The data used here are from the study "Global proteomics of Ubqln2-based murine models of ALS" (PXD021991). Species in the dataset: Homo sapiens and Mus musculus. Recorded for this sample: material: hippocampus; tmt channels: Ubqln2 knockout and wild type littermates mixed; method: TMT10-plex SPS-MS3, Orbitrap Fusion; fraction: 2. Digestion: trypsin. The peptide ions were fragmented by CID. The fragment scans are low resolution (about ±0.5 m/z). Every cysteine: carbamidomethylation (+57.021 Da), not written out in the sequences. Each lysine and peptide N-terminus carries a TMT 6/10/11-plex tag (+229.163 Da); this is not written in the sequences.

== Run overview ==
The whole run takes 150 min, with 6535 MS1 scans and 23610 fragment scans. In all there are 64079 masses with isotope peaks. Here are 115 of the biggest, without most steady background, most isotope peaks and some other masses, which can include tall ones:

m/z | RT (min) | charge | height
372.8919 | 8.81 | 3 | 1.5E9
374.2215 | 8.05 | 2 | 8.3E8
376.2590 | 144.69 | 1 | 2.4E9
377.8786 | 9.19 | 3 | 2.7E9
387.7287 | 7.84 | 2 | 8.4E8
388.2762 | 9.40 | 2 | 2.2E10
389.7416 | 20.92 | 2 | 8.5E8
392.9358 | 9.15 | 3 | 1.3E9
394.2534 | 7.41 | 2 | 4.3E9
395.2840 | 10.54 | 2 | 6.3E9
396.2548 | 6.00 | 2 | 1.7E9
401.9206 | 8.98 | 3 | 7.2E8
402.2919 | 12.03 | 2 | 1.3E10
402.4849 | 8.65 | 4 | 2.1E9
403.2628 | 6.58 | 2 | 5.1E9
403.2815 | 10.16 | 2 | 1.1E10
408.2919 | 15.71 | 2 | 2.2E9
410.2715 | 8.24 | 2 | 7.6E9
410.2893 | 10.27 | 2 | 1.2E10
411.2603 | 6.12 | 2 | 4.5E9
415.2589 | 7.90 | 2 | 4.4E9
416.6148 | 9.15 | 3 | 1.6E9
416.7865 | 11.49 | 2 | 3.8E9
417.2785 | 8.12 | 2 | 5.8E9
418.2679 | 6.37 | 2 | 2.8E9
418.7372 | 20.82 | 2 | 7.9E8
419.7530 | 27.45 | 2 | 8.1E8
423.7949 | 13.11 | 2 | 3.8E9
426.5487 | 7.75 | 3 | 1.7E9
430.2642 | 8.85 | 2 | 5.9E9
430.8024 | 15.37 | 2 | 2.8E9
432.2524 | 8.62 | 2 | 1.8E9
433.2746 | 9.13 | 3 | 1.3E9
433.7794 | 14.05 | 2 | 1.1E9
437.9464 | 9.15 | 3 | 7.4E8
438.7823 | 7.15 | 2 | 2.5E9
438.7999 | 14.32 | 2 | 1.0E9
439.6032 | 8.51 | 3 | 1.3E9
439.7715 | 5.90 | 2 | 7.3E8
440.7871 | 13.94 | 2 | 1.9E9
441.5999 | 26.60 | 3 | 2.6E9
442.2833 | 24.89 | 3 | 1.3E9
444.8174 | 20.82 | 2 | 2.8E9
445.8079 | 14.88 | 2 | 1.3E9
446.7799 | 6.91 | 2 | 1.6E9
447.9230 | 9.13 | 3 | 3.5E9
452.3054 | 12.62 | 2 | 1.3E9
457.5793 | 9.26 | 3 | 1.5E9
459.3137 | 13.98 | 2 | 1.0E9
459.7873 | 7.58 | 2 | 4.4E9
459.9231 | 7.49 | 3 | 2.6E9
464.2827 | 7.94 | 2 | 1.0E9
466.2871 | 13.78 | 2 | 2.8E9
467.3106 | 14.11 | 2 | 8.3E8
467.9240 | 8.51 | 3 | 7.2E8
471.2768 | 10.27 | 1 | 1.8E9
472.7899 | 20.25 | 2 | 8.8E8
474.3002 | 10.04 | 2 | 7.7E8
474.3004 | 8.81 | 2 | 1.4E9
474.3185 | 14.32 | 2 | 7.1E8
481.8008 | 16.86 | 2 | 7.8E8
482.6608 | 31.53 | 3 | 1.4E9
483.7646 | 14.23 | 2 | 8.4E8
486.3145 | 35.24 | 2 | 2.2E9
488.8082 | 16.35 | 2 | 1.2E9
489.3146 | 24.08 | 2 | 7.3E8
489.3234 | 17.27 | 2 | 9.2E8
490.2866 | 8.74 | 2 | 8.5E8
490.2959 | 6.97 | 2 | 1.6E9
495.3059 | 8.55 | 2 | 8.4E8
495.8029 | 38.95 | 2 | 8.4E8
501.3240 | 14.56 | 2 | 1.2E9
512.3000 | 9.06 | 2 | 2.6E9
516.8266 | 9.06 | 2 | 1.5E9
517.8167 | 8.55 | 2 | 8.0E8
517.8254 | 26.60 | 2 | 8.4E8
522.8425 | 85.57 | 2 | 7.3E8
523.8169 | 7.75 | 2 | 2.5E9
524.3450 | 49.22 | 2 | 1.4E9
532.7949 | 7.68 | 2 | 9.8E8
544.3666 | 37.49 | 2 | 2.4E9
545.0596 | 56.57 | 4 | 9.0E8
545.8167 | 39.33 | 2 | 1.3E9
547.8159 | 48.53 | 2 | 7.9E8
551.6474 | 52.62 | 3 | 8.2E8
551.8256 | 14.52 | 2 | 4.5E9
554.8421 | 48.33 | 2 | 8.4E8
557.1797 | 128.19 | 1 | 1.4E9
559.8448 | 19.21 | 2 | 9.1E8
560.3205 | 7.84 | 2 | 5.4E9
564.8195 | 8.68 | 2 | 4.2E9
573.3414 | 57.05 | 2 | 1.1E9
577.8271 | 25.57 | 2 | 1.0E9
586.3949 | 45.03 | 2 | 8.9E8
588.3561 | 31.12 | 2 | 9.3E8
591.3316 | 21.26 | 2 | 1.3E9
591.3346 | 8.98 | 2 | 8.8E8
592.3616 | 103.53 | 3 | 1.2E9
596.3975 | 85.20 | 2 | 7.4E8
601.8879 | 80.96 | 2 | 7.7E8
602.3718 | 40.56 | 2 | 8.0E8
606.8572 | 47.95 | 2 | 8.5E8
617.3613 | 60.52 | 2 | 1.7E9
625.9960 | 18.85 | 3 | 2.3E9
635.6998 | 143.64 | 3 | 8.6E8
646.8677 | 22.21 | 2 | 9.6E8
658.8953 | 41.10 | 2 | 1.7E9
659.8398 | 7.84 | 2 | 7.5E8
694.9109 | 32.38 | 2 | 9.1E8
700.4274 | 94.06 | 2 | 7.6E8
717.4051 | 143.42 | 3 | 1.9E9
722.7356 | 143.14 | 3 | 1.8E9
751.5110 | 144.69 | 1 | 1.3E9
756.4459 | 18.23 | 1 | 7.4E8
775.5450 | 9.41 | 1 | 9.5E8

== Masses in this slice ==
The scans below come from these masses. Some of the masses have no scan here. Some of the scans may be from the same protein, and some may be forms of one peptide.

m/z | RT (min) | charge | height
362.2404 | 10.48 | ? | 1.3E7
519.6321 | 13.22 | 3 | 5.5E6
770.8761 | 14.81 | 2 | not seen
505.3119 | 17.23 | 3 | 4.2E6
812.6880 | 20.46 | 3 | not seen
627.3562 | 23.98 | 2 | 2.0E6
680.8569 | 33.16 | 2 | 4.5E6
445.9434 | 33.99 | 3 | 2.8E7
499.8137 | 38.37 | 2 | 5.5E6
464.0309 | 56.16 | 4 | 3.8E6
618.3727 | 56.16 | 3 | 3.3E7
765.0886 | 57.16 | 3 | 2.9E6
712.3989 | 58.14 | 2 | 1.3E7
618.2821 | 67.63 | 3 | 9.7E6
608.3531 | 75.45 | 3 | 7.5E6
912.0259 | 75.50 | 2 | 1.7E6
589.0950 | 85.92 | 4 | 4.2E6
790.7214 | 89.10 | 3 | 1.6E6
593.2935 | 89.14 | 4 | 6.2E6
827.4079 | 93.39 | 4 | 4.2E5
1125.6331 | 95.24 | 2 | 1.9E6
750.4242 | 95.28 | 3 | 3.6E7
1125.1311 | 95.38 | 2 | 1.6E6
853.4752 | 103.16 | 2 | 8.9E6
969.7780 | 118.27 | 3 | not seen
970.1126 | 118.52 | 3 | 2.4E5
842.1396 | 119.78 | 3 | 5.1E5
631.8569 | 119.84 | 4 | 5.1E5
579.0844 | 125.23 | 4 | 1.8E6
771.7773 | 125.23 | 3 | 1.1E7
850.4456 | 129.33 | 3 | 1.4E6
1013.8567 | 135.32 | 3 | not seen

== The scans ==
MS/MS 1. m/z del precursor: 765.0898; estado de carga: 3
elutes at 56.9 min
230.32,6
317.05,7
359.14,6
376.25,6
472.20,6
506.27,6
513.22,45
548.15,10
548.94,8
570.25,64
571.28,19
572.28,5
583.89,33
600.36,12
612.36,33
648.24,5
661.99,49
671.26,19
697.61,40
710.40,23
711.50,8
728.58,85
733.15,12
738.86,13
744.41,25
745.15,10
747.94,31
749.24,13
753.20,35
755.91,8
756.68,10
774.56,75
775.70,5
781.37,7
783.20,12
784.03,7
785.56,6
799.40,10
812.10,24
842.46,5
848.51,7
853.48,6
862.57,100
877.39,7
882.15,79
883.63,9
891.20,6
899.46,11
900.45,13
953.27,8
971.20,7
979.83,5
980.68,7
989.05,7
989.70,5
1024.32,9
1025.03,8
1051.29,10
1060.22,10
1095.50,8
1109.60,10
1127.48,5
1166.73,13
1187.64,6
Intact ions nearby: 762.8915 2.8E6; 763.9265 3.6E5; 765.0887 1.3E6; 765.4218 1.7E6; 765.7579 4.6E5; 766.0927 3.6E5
Suggested sequence: ASPAGTAGGPVAGVATAGTGPVAAR (prob. 0.99)
Source protein: Transcription initiation factor TFIID subunit 10 (Taf10, Q8K0H5)
Annotation: 317.05 y3 | 513.22 y5 | 570.25 y6 | 571.28 y6 M+1 | 583.89 b12^2 | 612.36 b13^2 | 661.99 b14^2 | 671.26 y7 | 697.61 b15^2 | 710.40 y8-18 | 711.50 y8-18 M+1 | 728.58 y8 | 738.86 b16-18^2 | 747.94 b16^2 | 774.56 b17-18^2 | 783.20 b17^2 | 785.56 b7 | 799.40 y9 | 812.10 b18^2 | 842.46 b8 | 853.48 b19-18^2 | 862.57 b19^2 | 882.15 b20-18^2 | 891.20 b20^2 | 899.46 b9 | 900.45 y10 | 989.05 b22^2 | 1024.32 b23^2 | 1051.29 b24-18^2 | 1060.22 b24^2 | 1095.50 b11 | 1109.60 y13-18 | 1127.48 y13 | 1166.73 b12

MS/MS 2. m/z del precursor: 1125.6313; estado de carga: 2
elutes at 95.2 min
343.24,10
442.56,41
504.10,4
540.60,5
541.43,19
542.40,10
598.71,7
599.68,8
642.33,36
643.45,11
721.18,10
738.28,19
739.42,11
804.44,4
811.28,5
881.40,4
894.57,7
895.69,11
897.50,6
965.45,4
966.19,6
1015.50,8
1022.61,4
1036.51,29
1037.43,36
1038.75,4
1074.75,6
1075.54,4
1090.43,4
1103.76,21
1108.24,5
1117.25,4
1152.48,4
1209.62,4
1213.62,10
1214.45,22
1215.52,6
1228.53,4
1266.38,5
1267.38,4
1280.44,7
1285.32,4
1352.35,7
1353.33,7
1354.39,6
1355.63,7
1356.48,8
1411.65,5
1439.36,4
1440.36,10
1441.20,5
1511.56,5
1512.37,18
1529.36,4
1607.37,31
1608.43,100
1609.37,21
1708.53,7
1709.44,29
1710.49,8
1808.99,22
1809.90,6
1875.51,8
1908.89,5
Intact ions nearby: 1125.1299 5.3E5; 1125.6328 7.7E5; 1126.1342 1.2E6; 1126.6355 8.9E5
Suggested sequence: LVVTPASSGGDAAGVSFQK isolated at M+1 (prob. 0.99)
Source protein: BTB/POZ domain-containing protein 17 (Btbd17, Q9DB72)
Annotation: 343.24 b1 | 442.56 b2 | 504.10 y2 | 541.43 b3 | 642.33 b4 | 643.45 b4 M+1 | 721.18 b5-18 or y4-17 | 738.28 y4 | 804.44 y15^2 | 894.57 y6 | 895.69 y17-18^2 | 897.50 b7 | 965.45 y7 | 1036.51 y8 | 1213.62 b11 | 1355.63 b13 | 1607.37 y15

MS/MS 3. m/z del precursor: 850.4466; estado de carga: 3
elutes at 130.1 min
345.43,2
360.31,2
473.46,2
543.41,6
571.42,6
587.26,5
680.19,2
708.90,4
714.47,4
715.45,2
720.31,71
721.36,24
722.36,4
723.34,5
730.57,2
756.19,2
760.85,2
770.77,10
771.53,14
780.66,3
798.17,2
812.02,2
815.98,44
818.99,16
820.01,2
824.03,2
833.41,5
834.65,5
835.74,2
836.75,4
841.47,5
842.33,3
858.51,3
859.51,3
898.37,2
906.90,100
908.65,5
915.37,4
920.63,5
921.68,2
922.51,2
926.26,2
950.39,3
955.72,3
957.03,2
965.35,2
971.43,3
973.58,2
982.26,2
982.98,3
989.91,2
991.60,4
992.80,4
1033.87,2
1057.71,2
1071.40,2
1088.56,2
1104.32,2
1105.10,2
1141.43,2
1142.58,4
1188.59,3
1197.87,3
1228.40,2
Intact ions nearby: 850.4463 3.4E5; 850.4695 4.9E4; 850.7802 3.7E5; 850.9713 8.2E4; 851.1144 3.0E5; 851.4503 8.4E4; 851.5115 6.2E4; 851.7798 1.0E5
Suggested sequence: DPTPSMLGLCGSLASIPSCK (prob. 0.99)
Source protein: RUN domain-containing protein 3A (Rundc3a, O08576)
Annotation: 543.41 b3 | 720.31 y4 | 721.36 y4 M+1 | 723.34 b12^2 | 770.77 b13-18^2 | 833.41 y5 | 858.51 b6 | 906.90 b16-18^2 | 920.63 y6 | 921.68 y6 M+1 | 971.43 b7 | 991.60 y7

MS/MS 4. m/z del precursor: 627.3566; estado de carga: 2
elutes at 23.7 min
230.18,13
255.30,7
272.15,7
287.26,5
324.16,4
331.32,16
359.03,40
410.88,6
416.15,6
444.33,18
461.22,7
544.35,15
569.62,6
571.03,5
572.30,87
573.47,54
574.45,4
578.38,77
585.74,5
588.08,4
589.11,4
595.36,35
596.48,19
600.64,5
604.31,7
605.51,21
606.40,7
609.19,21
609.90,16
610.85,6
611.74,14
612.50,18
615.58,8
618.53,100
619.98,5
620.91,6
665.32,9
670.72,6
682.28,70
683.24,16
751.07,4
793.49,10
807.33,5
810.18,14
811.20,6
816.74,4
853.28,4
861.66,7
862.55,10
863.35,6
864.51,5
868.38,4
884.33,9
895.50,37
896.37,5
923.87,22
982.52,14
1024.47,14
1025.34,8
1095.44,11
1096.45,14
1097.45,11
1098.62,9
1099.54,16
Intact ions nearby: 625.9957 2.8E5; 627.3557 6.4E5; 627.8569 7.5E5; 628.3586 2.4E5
Suggested sequence: TLQPPESPR (prob. 0.99)
Source protein: Pleckstrin homology-like domain family B member 1 (Phldb1, Q6PDH0)
Annotation: 272.15 y2 | 331.32 b1 | 359.03 y3 | 444.33 b2 | 544.35 a3 | 572.30 b3 | 618.53 precursor-18^2 | 665.32 y6-17 | 682.28 y6 | 683.24 y6 M+1 | 895.50 b6 | 896.37 b6 M+1 | 982.52 b7

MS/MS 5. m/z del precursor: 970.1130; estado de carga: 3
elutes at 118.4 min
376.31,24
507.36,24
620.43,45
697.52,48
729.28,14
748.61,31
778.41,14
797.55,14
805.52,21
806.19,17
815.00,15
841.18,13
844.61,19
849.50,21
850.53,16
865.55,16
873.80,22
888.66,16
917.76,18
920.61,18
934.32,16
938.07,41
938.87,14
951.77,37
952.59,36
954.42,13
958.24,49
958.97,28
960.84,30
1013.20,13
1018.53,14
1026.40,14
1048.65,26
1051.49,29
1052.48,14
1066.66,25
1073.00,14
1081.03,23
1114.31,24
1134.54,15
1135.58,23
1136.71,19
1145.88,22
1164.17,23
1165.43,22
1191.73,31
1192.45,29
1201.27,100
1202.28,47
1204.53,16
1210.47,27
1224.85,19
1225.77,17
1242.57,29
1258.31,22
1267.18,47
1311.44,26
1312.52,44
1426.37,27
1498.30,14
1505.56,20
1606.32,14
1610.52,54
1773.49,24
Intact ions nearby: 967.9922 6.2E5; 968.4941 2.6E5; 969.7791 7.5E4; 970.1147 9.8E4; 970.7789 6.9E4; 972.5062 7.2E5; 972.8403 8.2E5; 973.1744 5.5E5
Suggested sequence: CEGECWLFDCGEGTQTQLMK isolated at M+1 (prob. 0.98)
Source protein: Zinc phosphodiesterase ELAC protein 1 (Elac1, Q8VEB6)
Annotation: 376.31 y1 | 507.36 y2 | 620.43 y3 | 748.61 y4 | 849.50 y5 | 1013.20 y15-18^2 | 1051.49 b6 | 1052.48 b6 M+1 | 1135.58 y8 | 1136.71 y8 M+1 | 1201.27 b18^2

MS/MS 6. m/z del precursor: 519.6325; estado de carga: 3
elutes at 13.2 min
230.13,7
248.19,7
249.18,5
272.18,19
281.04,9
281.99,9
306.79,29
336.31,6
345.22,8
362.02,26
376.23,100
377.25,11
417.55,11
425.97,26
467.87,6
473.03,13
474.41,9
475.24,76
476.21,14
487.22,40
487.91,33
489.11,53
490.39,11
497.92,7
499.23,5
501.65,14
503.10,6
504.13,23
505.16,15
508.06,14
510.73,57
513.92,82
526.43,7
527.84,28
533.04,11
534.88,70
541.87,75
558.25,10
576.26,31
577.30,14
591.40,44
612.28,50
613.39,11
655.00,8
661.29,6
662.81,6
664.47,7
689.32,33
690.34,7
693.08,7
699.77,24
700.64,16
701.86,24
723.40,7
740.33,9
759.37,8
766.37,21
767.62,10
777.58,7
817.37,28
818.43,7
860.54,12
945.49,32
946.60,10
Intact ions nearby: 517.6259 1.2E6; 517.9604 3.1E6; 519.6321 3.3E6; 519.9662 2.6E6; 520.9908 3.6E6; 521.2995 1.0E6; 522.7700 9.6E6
Suggested sequence: SGDSIQQHVK (prob. 0.99)
Source protein: High affinity cAMP-specific and IBMX-insensitive 3',5'-cyclic phosphodiesterase 8B (Pde8b, E9Q4S1)
Annotation: 306.79 y3^2 | 336.31 b5-18^2 | 345.22 b5^2 | 376.23 y1 | 377.25 y1 M+1 | 475.24 y2 | 476.21 y2 M+1 | 489.11 b3 | 513.92 precursor-18^3 | 534.88 y7^2 | 541.87 b8^2 | 558.25 b4-18 | 576.26 b4 | 577.30 b4 M+1 | 591.40 b9^2 | 612.28 y3 | 613.39 y3 M+1 | 689.32 b5 | 690.34 b5 M+1 | 723.40 y4-17 | 740.33 y4 | 817.37 b6 | 818.43 b6 M+1 | 945.49 b7 | 946.60 b7 M+1

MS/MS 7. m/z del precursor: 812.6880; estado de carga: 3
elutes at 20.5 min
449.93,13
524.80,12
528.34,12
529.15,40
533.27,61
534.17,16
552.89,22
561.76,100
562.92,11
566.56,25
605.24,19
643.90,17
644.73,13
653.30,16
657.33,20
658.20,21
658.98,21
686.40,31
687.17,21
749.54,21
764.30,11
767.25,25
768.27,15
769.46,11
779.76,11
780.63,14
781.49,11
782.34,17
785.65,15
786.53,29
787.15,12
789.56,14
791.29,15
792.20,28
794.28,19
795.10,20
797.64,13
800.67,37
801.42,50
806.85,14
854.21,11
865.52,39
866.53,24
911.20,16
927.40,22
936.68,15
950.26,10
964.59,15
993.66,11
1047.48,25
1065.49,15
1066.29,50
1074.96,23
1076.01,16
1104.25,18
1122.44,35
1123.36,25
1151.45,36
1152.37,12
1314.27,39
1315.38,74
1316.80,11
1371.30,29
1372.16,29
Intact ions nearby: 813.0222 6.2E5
Suggested sequence: NM[Oxidation]GGPYGGGN[Deamidated]YGPGGSGGSGGYGGR (prob. 0.75) or N[Deamidated]M[Oxidation]GGPYGGGNYGPGGSGGSGGYGGR (prob. 0.10) or something else (prob. 0.15)
Too few site-determining ions to place the modification firmly.
Source protein: Heterogeneous nuclear ribonucleoproteins A2/B1 (Hnrnpa2b1, O88569)
Annotation (first sequence): 533.27 y13^2 | 561.76 y14^2 | 605.24 b4 | 653.30 y7 | 686.40 b12^2 | 767.25 y9 | 768.27 y9 M+1 | 786.53 y19^2 | 806.85 precursor-18^3 | 854.21 y10 | 865.52 b6 | 866.53 b6 M+1 | 911.20 y11 | 964.59 b20^2 or y23-18^2 | 1065.49 y13 | 1122.44 y14 | 1123.36 y14 M+1 | 1151.45 b10 | 1152.37 b10 M+1 | 1314.27 b11

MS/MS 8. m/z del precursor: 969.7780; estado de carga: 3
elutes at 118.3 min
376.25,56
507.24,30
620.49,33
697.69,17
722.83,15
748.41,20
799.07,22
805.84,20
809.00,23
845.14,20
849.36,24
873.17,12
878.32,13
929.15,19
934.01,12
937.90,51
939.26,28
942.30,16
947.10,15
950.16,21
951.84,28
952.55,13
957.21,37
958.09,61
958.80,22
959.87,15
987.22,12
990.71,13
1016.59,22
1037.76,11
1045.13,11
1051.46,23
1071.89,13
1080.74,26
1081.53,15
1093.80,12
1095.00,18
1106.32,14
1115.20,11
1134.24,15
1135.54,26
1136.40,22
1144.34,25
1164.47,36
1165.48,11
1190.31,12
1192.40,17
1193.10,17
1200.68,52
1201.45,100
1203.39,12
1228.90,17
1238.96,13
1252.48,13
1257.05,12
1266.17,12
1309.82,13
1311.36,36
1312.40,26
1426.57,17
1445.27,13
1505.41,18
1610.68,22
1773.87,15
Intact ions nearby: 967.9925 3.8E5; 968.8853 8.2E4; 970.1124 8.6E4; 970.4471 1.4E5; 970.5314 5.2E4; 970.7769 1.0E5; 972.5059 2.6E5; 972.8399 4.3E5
Suggested sequence: CEGECWLFDCGEGTQTQLMK (prob. 0.99)
Source protein: Zinc phosphodiesterase ELAC protein 1 (Elac1, Q8VEB6)
Annotation: 376.25 y1 | 507.24 y2 | 620.49 y3 | 748.41 y4 | 799.07 y12^2 | 849.36 y5 | 929.15 y14^2 | 957.21 b14-18^2 | 1051.46 b6 | 1080.74 b16^2 | 1135.54 y8 | 1136.40 y8 M+1 | 1144.34 b17^2 | 1164.47 b7 | 1165.48 b7 M+1 | 1201.45 b18^2 | 1311.36 b8 | 1312.40 b8 M+1 | 1426.57 b9

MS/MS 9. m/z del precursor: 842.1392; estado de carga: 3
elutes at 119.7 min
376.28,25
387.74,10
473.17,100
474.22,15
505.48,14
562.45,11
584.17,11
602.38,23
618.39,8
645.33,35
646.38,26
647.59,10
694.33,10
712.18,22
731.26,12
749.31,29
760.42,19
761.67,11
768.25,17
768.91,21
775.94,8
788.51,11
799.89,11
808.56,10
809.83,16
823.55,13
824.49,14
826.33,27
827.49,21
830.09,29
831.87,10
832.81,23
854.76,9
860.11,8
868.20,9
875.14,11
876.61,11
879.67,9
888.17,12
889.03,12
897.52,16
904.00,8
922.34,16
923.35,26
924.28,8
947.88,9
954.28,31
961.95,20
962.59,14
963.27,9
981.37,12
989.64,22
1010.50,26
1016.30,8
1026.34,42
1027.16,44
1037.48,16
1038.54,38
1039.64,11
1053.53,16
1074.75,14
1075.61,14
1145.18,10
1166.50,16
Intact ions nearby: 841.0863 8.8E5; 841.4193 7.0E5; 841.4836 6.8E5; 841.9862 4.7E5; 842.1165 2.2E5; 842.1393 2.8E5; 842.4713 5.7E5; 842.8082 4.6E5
Suggested sequence: LVAGQQQVLQQLEEEEPK (prob. 0.99)
Source protein: 1-phosphatidylinositol 4,5-bisphosphate phosphodiesterase beta-3 (Plcb3, P51432)
Annotation: 376.28 y1 | 473.17 y2 | 474.22 y2 M+1 | 602.38 y3 | 712.18 b11^2 | 731.26 y4 | 826.33 b6 | 897.52 b14^2 | 954.28 b7 | 961.95 b15^2 | 1026.34 b16^2 | 1053.53 b8 | 1166.50 b9

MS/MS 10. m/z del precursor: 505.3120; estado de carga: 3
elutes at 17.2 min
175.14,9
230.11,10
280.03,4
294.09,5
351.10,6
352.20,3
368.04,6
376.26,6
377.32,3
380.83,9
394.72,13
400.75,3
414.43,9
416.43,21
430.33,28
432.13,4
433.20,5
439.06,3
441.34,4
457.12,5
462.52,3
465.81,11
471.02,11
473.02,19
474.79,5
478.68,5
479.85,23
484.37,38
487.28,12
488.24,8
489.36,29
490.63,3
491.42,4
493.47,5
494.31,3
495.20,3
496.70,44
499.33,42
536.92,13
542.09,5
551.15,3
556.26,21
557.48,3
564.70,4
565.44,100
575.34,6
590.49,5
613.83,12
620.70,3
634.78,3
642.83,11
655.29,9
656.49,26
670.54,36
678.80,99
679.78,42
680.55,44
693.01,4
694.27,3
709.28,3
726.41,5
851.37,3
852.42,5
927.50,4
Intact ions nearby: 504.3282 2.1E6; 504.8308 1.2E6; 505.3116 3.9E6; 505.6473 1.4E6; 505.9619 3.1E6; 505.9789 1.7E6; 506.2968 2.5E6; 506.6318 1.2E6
Suggested sequence: KGGSAVGGGPLR (prob. 0.99)
Source protein: Synaptotagmin-3 (Syt3, O35681)
Annotation: 175.14 y1 | 394.72 b4^2 | 430.33 b5^2 | 471.02 b6-18^2 | 479.85 b6^2 | 499.33 y5 | 536.92 b8^2 | 556.26 y6 | 565.44 b9^2 | 613.83 b10^2 | 655.29 y7 | 670.54 b11^2 | 726.41 y8 | 927.50 y11

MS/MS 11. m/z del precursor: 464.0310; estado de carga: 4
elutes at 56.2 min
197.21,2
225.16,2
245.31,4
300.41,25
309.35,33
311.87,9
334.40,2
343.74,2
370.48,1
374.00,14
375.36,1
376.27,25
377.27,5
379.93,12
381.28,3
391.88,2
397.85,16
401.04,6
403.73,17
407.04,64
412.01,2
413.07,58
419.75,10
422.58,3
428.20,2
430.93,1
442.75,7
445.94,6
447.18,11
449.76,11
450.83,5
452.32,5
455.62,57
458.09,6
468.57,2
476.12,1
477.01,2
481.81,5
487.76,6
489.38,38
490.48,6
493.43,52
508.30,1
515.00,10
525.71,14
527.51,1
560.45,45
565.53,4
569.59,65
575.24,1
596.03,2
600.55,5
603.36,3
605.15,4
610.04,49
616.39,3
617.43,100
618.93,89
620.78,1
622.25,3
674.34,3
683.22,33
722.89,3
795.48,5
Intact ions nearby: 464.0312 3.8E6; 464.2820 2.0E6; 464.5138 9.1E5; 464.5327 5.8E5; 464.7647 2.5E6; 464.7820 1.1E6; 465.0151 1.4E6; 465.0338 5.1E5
Suggested sequence: HTLQNINSVQLK (prob. 0.95)
Source protein: Cytoskeleton-associated protein 5 (Ckap5, A2AGT5)
Annotation: 309.35 y3^2 | 376.27 y1 | 377.27 y1 M+1 | 489.38 y2 | 490.48 y2 M+1 | 525.71 b7^2 | 560.45 b8-18^2 | 569.59 b8^2 | 610.04 b9-18^2 | 617.43 y3 | 618.93 b9^2 | 683.22 b10^2

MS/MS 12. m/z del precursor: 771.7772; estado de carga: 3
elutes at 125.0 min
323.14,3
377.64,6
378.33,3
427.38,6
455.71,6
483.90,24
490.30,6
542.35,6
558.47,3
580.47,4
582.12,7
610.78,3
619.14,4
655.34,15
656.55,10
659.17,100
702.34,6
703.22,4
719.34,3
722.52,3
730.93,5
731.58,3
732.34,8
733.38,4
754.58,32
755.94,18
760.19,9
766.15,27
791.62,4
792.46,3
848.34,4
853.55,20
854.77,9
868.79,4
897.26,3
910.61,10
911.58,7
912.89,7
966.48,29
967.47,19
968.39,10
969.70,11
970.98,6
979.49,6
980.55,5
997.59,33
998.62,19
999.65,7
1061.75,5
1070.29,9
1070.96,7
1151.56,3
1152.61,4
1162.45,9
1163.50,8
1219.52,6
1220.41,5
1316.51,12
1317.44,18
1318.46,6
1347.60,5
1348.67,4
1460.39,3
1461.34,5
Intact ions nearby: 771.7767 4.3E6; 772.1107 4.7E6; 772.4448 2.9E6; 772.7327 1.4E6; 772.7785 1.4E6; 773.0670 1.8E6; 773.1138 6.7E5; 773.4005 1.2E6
Suggested sequence: AQLLVVGSPGPVPHLELSDR (prob. 0.99)
Source protein: Neural cell adhesion molecule L1 (L1cam, P11627)
Annotation: 483.90 y8^2 | 490.30 y4 | 542.35 b3 | 619.14 y5 | 655.34 b4 | 659.17 y12^2 | 702.34 y13^2 | 730.93 y14^2 | 732.34 y6 | 733.38 y6 M+1 | 754.58 b5 | 791.62 b14^2 | 853.55 b6 | 910.61 b7 | 911.58 b7 M+1 | 966.48 y8 | 967.47 y8 M+1 | 979.49 b8-18 | 997.59 b8 | 998.62 b8 M+1 | 1070.29 b19^2 | 1151.56 b10 | 1162.45 y10 | 1163.50 y10 M+1 | 1219.52 y11 | 1220.41 y11 M+1

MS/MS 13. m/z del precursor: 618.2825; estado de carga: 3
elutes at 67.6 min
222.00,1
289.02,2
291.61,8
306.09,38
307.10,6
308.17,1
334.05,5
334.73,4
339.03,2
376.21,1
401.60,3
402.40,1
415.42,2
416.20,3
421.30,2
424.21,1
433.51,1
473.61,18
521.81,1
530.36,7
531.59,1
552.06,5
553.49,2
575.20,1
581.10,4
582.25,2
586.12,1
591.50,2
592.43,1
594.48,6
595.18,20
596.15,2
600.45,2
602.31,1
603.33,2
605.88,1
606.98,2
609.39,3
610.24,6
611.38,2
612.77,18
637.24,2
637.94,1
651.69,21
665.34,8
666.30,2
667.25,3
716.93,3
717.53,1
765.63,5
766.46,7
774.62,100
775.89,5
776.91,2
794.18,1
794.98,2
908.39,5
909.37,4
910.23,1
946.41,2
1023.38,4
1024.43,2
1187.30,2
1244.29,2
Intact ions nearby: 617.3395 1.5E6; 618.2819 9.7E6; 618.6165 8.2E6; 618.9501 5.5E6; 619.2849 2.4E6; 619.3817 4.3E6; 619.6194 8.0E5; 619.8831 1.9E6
Suggested sequence: GWHGYDNELMDMR (prob. 0.99)
Source protein: Glycerophosphocholine cholinephosphodiesterase ENPP6 (Enpp6, Q8BGN3)
Annotation: 306.09 y2 | 334.05 b4^2 | 473.61 b6^2 | 530.36 b7^2 | 552.06 y4 | 595.18 b8^2 | 610.24 b3 | 611.38 b3 M+1 | 651.69 b9^2 | 665.34 y5 | 666.30 y5 M+1 | 667.25 b4 | 716.93 b10^2 | 774.62 b11^2 | 908.39 y7 | 1023.38 y8 | 1024.43 y8 M+1

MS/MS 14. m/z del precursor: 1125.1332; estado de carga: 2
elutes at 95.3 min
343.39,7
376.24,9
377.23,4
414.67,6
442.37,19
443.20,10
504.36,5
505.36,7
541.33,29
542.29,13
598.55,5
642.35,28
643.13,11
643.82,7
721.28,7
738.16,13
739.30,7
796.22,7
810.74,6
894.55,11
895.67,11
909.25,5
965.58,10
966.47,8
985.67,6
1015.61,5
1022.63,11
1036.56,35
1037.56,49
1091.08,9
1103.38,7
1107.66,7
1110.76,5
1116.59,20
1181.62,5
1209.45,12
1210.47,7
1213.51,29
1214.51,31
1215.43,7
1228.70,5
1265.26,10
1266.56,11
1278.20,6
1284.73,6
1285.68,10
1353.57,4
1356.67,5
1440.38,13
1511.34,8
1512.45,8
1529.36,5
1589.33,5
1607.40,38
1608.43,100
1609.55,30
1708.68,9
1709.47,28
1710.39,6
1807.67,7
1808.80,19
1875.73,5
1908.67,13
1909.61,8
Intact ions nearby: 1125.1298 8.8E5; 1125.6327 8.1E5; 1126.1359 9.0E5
Suggested sequence: LVVTPASSGGDAAGVSFQK (prob. 0.99)
Source protein: BTB/POZ domain-containing protein 17 (Btbd17, Q9DB72)
Annotation: 343.39 b1 | 376.24 y1 | 442.37 b2 | 504.36 y2 | 541.33 b3 | 542.29 b3 M+1 | 642.35 b4 | 738.16 y4 | 894.55 y6 | 965.58 y7 | 1036.56 y8 | 1213.51 b11 | 1266.56 b12-18 | 1284.73 b12 | 1607.40 y15 | 1708.68 y16 | 1807.67 y17

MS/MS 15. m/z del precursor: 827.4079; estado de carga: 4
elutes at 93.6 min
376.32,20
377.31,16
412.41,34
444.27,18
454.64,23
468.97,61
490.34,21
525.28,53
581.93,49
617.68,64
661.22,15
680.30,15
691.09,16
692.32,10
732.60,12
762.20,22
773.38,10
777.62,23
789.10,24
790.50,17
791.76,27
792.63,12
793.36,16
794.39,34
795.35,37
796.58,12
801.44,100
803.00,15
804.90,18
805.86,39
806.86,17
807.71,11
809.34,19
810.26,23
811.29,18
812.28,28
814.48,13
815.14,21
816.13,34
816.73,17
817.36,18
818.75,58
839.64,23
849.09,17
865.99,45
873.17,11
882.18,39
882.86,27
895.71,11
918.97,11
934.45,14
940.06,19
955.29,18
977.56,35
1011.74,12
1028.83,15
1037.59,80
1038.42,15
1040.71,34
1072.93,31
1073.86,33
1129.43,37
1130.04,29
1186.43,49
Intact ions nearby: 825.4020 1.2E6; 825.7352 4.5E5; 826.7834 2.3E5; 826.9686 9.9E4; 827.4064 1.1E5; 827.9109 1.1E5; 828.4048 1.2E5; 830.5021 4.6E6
Suggested sequence: VDAHGNILLAPMDVHNEM[Oxidation]NEVAGSVGDTR (prob. 0.85) or VDAHGNILLAPM[Oxidation]DVHNEMNEVAGSVGDTR (prob. 0.05)
Too few site-determining ions to place the modification firmly.
Source protein: Gamma-aminobutyric acid receptor subunit beta-3 (Gabrb3, P63080)
Annotation (first sequence): 412.41 b6^2 | 444.27 b2 | 468.97 b7^2 | 525.28 b8^2 | 581.93 b9^2 | 617.68 b10^2 | 762.20 y8 | 789.10 b13^2 | 816.13 y15^2 or b20^3 | 865.99 y16^2 | 955.29 y27^3 or b16-18^2 | 1037.59 y19^2 | 1072.93 y20^2 | 1129.43 y21^2 | 1186.43 y22^2

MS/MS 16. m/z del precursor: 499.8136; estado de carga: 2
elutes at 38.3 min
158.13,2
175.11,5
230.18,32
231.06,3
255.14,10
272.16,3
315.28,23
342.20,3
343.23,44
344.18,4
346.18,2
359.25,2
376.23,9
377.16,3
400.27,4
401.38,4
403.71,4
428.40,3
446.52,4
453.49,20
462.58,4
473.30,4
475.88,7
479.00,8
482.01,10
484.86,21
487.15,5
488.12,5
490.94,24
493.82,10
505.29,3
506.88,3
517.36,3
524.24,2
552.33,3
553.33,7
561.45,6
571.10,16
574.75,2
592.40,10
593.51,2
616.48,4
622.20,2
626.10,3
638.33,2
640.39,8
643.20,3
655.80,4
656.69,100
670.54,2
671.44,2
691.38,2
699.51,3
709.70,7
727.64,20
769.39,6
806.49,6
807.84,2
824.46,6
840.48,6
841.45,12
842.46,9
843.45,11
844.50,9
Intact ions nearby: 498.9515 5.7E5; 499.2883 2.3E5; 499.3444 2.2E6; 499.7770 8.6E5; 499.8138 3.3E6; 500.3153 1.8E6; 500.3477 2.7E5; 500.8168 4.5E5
Suggested sequence: LPLSSPR (prob. 0.85) or LPISSPR (prob. 0.10)
The sequence fits with Ile and with Leu.
Source protein: Protocadherin 17 (Pcdh17, Q5HZI5) (or a close relative)
Annotation (first sequence): 175.11 y1 | 255.14 y2-17 | 272.16 y2 | 315.28 a1 | 342.20 y3-17 | 343.23 b1 | 359.25 y3 | 490.94 precursor-18^2 | 553.33 b3 | 638.33 y6-18 | 640.39 b4 | 806.49 b6-18 | 824.46 b6

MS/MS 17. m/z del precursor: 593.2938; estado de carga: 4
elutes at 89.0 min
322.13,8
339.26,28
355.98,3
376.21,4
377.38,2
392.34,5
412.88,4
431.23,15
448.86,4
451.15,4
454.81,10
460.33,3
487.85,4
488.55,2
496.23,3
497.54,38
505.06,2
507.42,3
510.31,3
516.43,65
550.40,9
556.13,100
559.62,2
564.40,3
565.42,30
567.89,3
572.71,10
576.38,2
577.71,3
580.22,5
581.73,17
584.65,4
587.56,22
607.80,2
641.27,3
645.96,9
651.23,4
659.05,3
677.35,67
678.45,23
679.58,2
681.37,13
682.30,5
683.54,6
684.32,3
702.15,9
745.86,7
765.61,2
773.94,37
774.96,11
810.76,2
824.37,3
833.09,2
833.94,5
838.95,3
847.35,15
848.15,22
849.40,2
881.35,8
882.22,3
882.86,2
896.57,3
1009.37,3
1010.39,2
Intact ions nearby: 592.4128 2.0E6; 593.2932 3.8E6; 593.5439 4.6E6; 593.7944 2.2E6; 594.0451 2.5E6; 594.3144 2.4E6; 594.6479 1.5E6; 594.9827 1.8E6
Suggested sequence: GVMEHLEHQAQGFPEEFR (prob. 0.99)
Source protein: Spectrin beta chain, erythrocytic (Sptb, P15508)
Annotation: 322.13 y2 | 339.26 y5^2 | 431.23 b9^3 | 451.15 y3 | 454.81 b10^3 | 497.54 b11^3 | 516.43 b12^3 | 565.42 b13^3 | 580.22 y4 | 581.73 b8^2 | 645.96 b9^2 | 677.35 y5 | 678.45 y5 M+1 | 681.37 b10^2 | 773.94 b12^2 | 824.37 y6 | 847.35 b13^2 | 881.35 y7 | 882.22 y7 M+1 | 896.57 b6 | 1009.37 y8 | 1010.39 y8 M+1

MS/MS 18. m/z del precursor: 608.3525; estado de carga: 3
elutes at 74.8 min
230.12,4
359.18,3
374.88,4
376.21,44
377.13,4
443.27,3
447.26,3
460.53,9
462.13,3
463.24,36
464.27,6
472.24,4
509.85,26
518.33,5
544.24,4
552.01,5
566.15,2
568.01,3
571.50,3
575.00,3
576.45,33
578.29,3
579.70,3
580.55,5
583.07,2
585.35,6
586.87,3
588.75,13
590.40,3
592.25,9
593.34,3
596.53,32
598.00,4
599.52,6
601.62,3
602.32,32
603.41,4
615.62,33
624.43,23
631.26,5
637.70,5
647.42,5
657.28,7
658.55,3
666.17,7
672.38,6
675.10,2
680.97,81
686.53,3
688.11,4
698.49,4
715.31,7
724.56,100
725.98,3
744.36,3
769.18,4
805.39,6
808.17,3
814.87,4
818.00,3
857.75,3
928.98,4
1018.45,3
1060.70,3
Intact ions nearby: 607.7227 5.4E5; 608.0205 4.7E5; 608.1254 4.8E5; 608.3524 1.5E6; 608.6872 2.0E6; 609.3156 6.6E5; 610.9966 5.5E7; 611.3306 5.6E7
Suggested sequence: ATAAFNNVGTAISK (prob. 0.99)
Source protein: Tumor protein D53 (Tpd52l1, O54818)
Annotation: 359.18 y1-17 | 376.21 y1 | 377.13 y1 M+1 | 460.53 b7^2 | 463.24 y2 | 464.27 y2 M+1 | 509.85 b8^2 or y8^2 | 544.24 b4 | 576.45 y3 | 588.75 b10^2 | 602.32 precursor-18^3 | 615.62 b11-18^2 | 624.43 b11^2 | 647.42 y4 | 680.97 b12^2 | 724.56 b13^2

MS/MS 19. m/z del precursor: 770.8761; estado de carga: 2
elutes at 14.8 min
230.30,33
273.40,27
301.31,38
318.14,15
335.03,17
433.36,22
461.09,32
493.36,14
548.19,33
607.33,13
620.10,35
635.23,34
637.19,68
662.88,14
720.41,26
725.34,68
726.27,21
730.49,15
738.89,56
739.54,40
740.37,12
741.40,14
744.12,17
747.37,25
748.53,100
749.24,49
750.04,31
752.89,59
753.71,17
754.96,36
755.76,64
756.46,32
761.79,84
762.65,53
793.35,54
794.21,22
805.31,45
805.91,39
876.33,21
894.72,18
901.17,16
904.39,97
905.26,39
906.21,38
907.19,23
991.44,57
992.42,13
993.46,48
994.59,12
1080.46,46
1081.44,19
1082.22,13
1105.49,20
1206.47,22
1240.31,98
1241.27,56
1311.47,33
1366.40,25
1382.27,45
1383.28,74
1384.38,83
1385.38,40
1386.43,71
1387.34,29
Suggested sequence: ACSSLGVSGGTCR (prob. 0.99)
Source protein: Ephrin type-B receptor 6 (Ephb6, O08644)
Annotation: 318.14 y2-17 | 335.03 y2 | 461.09 b2 | 548.19 b3 | 607.33 a4 | 635.23 b4 | 637.19 y6 | 720.41 a5 | 761.79 precursor-18^2 | 793.35 y8 | 794.21 y8 M+1 | 805.31 b6 | 904.39 b7 | 905.26 b7 M+1 | 991.44 b8 | 992.42 b8 M+1 | 993.46 y10 | 994.59 y10 M+1 | 1080.46 y11 | 1081.44 y11 M+1 | 1105.49 b10 | 1206.47 b11 | 1240.31 y12 | 1241.27 y12 M+1

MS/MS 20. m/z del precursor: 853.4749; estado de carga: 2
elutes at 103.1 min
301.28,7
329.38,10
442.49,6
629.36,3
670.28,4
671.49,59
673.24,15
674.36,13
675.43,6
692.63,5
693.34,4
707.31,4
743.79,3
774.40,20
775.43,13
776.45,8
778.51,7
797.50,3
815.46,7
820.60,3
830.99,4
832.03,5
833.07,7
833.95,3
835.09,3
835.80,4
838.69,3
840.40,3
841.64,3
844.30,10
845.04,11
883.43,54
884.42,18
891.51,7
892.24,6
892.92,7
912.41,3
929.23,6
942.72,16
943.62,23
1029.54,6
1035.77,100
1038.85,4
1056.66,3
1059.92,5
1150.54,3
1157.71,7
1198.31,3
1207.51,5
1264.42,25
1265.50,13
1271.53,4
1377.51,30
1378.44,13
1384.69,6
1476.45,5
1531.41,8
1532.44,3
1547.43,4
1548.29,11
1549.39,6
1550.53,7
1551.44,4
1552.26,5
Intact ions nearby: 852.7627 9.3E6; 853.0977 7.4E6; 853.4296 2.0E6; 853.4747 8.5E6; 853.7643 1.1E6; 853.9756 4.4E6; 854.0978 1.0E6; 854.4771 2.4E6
Suggested sequence: VIGGDGSLTGANIFR (prob. 0.70) or VIGGDGSLTGANLFR (prob. 0.30)
The sequence fits with Ile and with Leu.
Source protein: ATP-dependent 6-phosphofructokinase, liver type (Pfkl, P12382) (or a close relative)
Annotation (first sequence): 301.28 a1 | 329.38 b1 | 442.49 b2 | 671.49 b5 | 778.51 y7 | 797.50 b7-18 | 815.46 b7 | 844.30 precursor-18^2 | 891.51 y8 | 1029.54 b9 | 1035.77 y10 | 1150.54 y11 | 1157.71 b11 | 1264.42 y13 | 1265.50 y13 M+1 | 1377.51 y14 | 1378.44 y14 M+1 | 1384.69 b13

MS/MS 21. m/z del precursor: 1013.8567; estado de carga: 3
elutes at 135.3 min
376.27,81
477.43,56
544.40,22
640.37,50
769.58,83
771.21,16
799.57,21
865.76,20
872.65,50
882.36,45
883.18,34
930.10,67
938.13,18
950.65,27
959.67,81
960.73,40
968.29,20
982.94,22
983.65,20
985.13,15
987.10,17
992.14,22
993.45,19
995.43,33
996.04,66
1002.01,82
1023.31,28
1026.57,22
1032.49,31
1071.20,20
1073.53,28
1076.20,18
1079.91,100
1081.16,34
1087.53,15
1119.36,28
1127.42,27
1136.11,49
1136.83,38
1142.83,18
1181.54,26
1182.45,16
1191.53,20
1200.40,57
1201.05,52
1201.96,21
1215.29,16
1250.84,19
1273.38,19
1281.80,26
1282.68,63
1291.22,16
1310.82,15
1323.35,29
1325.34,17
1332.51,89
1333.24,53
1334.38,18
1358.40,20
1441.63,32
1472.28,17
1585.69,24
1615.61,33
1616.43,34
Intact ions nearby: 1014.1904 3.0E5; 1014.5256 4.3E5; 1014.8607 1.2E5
Suggested sequence: QWNLTSPSEETLNEGEILEYTK (prob. 0.99)
Source protein: Calmodulin-regulated spectrin-associated protein 2 (Camsap2, Q8C1B1)
Annotation: 376.27 y1 | 477.43 y2 | 544.40 b2 | 640.37 y3 | 769.58 y4 or y11^2 | 799.57 b12-18^2 | 865.76 b13^2 | 872.65 b5 | 882.36 y5 | 930.10 b14^2 | 959.67 b6 | 960.73 b6 M+1 | 983.65 y15-18^2 | 995.43 y6 | 1023.31 b16^2 | 1079.91 b17^2 | 1136.11 b18^2 | 1181.54 y8 | 1182.45 y8 M+1 | 1191.53 y19^2 or b19-18^2 | 1200.40 b19^2 | 1273.38 b20-18^2 | 1310.82 y9 | 1332.51 b21^2

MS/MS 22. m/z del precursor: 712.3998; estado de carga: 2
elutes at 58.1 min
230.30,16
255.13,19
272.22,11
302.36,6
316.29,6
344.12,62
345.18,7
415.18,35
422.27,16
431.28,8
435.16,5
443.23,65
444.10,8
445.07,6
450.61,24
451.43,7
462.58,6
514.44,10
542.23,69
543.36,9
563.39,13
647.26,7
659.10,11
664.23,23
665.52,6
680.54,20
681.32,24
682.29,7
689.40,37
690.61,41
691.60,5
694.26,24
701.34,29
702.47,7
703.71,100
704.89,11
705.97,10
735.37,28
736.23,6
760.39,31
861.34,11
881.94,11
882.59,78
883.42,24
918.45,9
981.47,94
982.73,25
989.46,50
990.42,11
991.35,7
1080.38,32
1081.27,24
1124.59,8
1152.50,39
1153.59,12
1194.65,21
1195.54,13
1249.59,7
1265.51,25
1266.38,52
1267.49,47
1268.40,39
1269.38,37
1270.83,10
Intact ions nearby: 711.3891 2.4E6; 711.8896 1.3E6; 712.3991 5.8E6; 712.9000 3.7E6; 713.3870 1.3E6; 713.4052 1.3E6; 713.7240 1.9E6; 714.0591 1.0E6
Suggested sequence: NVVFATGAYPR (prob. 0.99)
Source protein: Gamma-aminobutyric acid receptor subunit beta-3 (Gabrb3, P63080)
Annotation: 255.13 y2-17 | 272.22 y2 | 316.29 a1 | 344.12 b1 | 415.18 a2 | 435.16 y3 | 443.23 b2 | 444.10 b2 M+1 | 542.23 b3 | 543.36 b3 M+1 | 647.26 y6-17 | 664.23 y6 | 689.40 b4 | 703.71 precursor-18^2 | 735.37 y7 | 736.23 y7 M+1 | 760.39 b5 | 861.34 b6 | 918.45 b7 | 981.47 y9 | 989.46 b8 | 990.42 b8 M+1 | 1080.38 y10 | 1081.27 y10 M+1 | 1124.59 a9 | 1152.50 b9 | 1153.59 b9 M+1 | 1249.59 b10

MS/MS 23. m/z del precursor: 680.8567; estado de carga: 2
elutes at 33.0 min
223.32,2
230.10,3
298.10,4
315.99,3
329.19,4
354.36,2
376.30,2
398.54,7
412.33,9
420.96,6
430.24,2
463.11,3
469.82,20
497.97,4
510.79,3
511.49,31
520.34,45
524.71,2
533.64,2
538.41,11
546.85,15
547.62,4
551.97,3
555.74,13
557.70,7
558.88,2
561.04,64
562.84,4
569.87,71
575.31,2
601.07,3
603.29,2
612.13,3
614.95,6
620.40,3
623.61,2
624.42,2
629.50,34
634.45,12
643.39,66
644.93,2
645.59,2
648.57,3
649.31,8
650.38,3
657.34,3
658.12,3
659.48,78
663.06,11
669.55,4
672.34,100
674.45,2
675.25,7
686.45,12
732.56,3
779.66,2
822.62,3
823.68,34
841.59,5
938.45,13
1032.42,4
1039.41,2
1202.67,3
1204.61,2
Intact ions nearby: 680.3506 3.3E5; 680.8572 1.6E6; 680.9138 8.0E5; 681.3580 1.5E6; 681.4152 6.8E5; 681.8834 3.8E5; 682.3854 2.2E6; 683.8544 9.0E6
Suggested sequence: VTQQHN[Deamidated]TVFG (prob. 0.99)
Source protein: GMP reductase 1 (Gmpr, Q9DCZ1)
Annotation: 223.32 y2 | 329.19 b1 | 412.33 b2-18 | 430.24 b2 | 469.82 b6^2 | 520.34 b7^2 | 538.41 y5 | 569.87 b8^2 | 634.45 b9-18^2 | 643.39 b9^2 | 657.34 y6-18 | 669.55 b4-17 | 675.25 y6 | 686.45 b4 | 823.68 b5 | 938.45 b6 | 1032.42 y9

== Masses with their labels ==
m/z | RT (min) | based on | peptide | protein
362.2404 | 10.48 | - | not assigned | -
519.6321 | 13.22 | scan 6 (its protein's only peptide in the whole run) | SGDSIQQHVK | Pde8b (rests on one peptide)
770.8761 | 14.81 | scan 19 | ACSSLGVSGGTCR | Ephb6
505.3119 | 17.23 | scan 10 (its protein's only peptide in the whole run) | KGGSAVGGGPLR | Syt3 (rests on one peptide)
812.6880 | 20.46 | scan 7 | NM[Oxidation]GGPYGGGN[Deamidated]YGPGGSGGSGGYGGR (site uncertain) | Hnrnpa2b1
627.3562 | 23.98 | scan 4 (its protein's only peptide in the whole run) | TLQPPESPR | Phldb1 (rests on one peptide)
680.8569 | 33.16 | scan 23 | VTQQHN[Deamidated]TVFG | Gmpr
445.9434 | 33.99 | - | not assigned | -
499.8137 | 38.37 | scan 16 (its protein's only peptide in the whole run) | LPLSSPR | Pcdh17 (or a close relative) (rests on one peptide)
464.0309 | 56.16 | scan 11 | HTLQNINSVQLK | Ckap5
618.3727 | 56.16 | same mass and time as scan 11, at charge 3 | HTLQNINSVQLK | Ckap5
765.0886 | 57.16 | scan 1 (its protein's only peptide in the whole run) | ASPAGTAGGPVAGVATAGTGPVAAR | Taf10 (rests on one peptide)
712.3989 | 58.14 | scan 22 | NVVFATGAYPR | Gabrb3
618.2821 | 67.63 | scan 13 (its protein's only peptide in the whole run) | GWHGYDNELMDMR | Enpp6 (rests on one peptide)
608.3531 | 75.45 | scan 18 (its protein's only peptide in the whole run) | ATAAFNNVGTAISK | Tpd52l1 (rests on one peptide)
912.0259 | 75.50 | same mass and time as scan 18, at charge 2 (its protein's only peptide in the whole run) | ATAAFNNVGTAISK | Tpd52l1 (rests on one peptide)
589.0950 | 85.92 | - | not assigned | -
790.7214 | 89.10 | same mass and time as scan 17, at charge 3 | GVMEHLEHQAQGFPEEFR | Sptb
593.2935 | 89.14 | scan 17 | GVMEHLEHQAQGFPEEFR | Sptb
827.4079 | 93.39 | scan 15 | VDAHGNILLAPMDVHNEM[Oxidation]NEVAGSVGDTR (site uncertain) | Gabrb3
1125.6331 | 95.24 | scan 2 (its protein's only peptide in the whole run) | LVVTPASSGGDAAGVSFQK isolated at M+1 | Btbd17 (rests on one peptide)
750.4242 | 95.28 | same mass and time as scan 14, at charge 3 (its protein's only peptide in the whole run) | LVVTPASSGGDAAGVSFQK | Btbd17 (rests on one peptide)
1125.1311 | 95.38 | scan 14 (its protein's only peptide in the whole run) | LVVTPASSGGDAAGVSFQK | Btbd17 (rests on one peptide)
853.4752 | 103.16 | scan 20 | VIGGDGSLTGANIFR (I or L uncertain) | Pfkl (or a close relative)
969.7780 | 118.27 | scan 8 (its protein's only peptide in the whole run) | CEGECWLFDCGEGTQTQLMK | Elac1 (rests on one peptide)
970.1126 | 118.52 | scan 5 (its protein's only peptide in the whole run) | CEGECWLFDCGEGTQTQLMK isolated at M+1 | Elac1 (rests on one peptide)
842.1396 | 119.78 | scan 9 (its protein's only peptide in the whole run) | LVAGQQQVLQQLEEEEPK | Plcb3 (rests on one peptide)
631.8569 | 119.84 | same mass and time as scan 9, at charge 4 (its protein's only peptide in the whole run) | LVAGQQQVLQQLEEEEPK | Plcb3 (rests on one peptide)
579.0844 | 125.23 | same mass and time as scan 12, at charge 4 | AQLLVVGSPGPVPHLELSDR | L1cam
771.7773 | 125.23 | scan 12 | AQLLVVGSPGPVPHLELSDR | L1cam
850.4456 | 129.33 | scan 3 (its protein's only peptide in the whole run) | DPTPSMLGLCGSLASIPSCK | Rundc3a (rests on one peptide)
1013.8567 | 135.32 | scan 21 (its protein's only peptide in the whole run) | QWNLTSPSEETLNEGEILEYTK | Camsap2 (rests on one peptide)

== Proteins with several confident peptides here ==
- Scans 15 and 22: 2 peptides of Gamma-aminobutyric acid receptor subunit beta-3 (Gabrb3, P63080). These scans cover residues 222-232 and 361-389 of its 473 residues.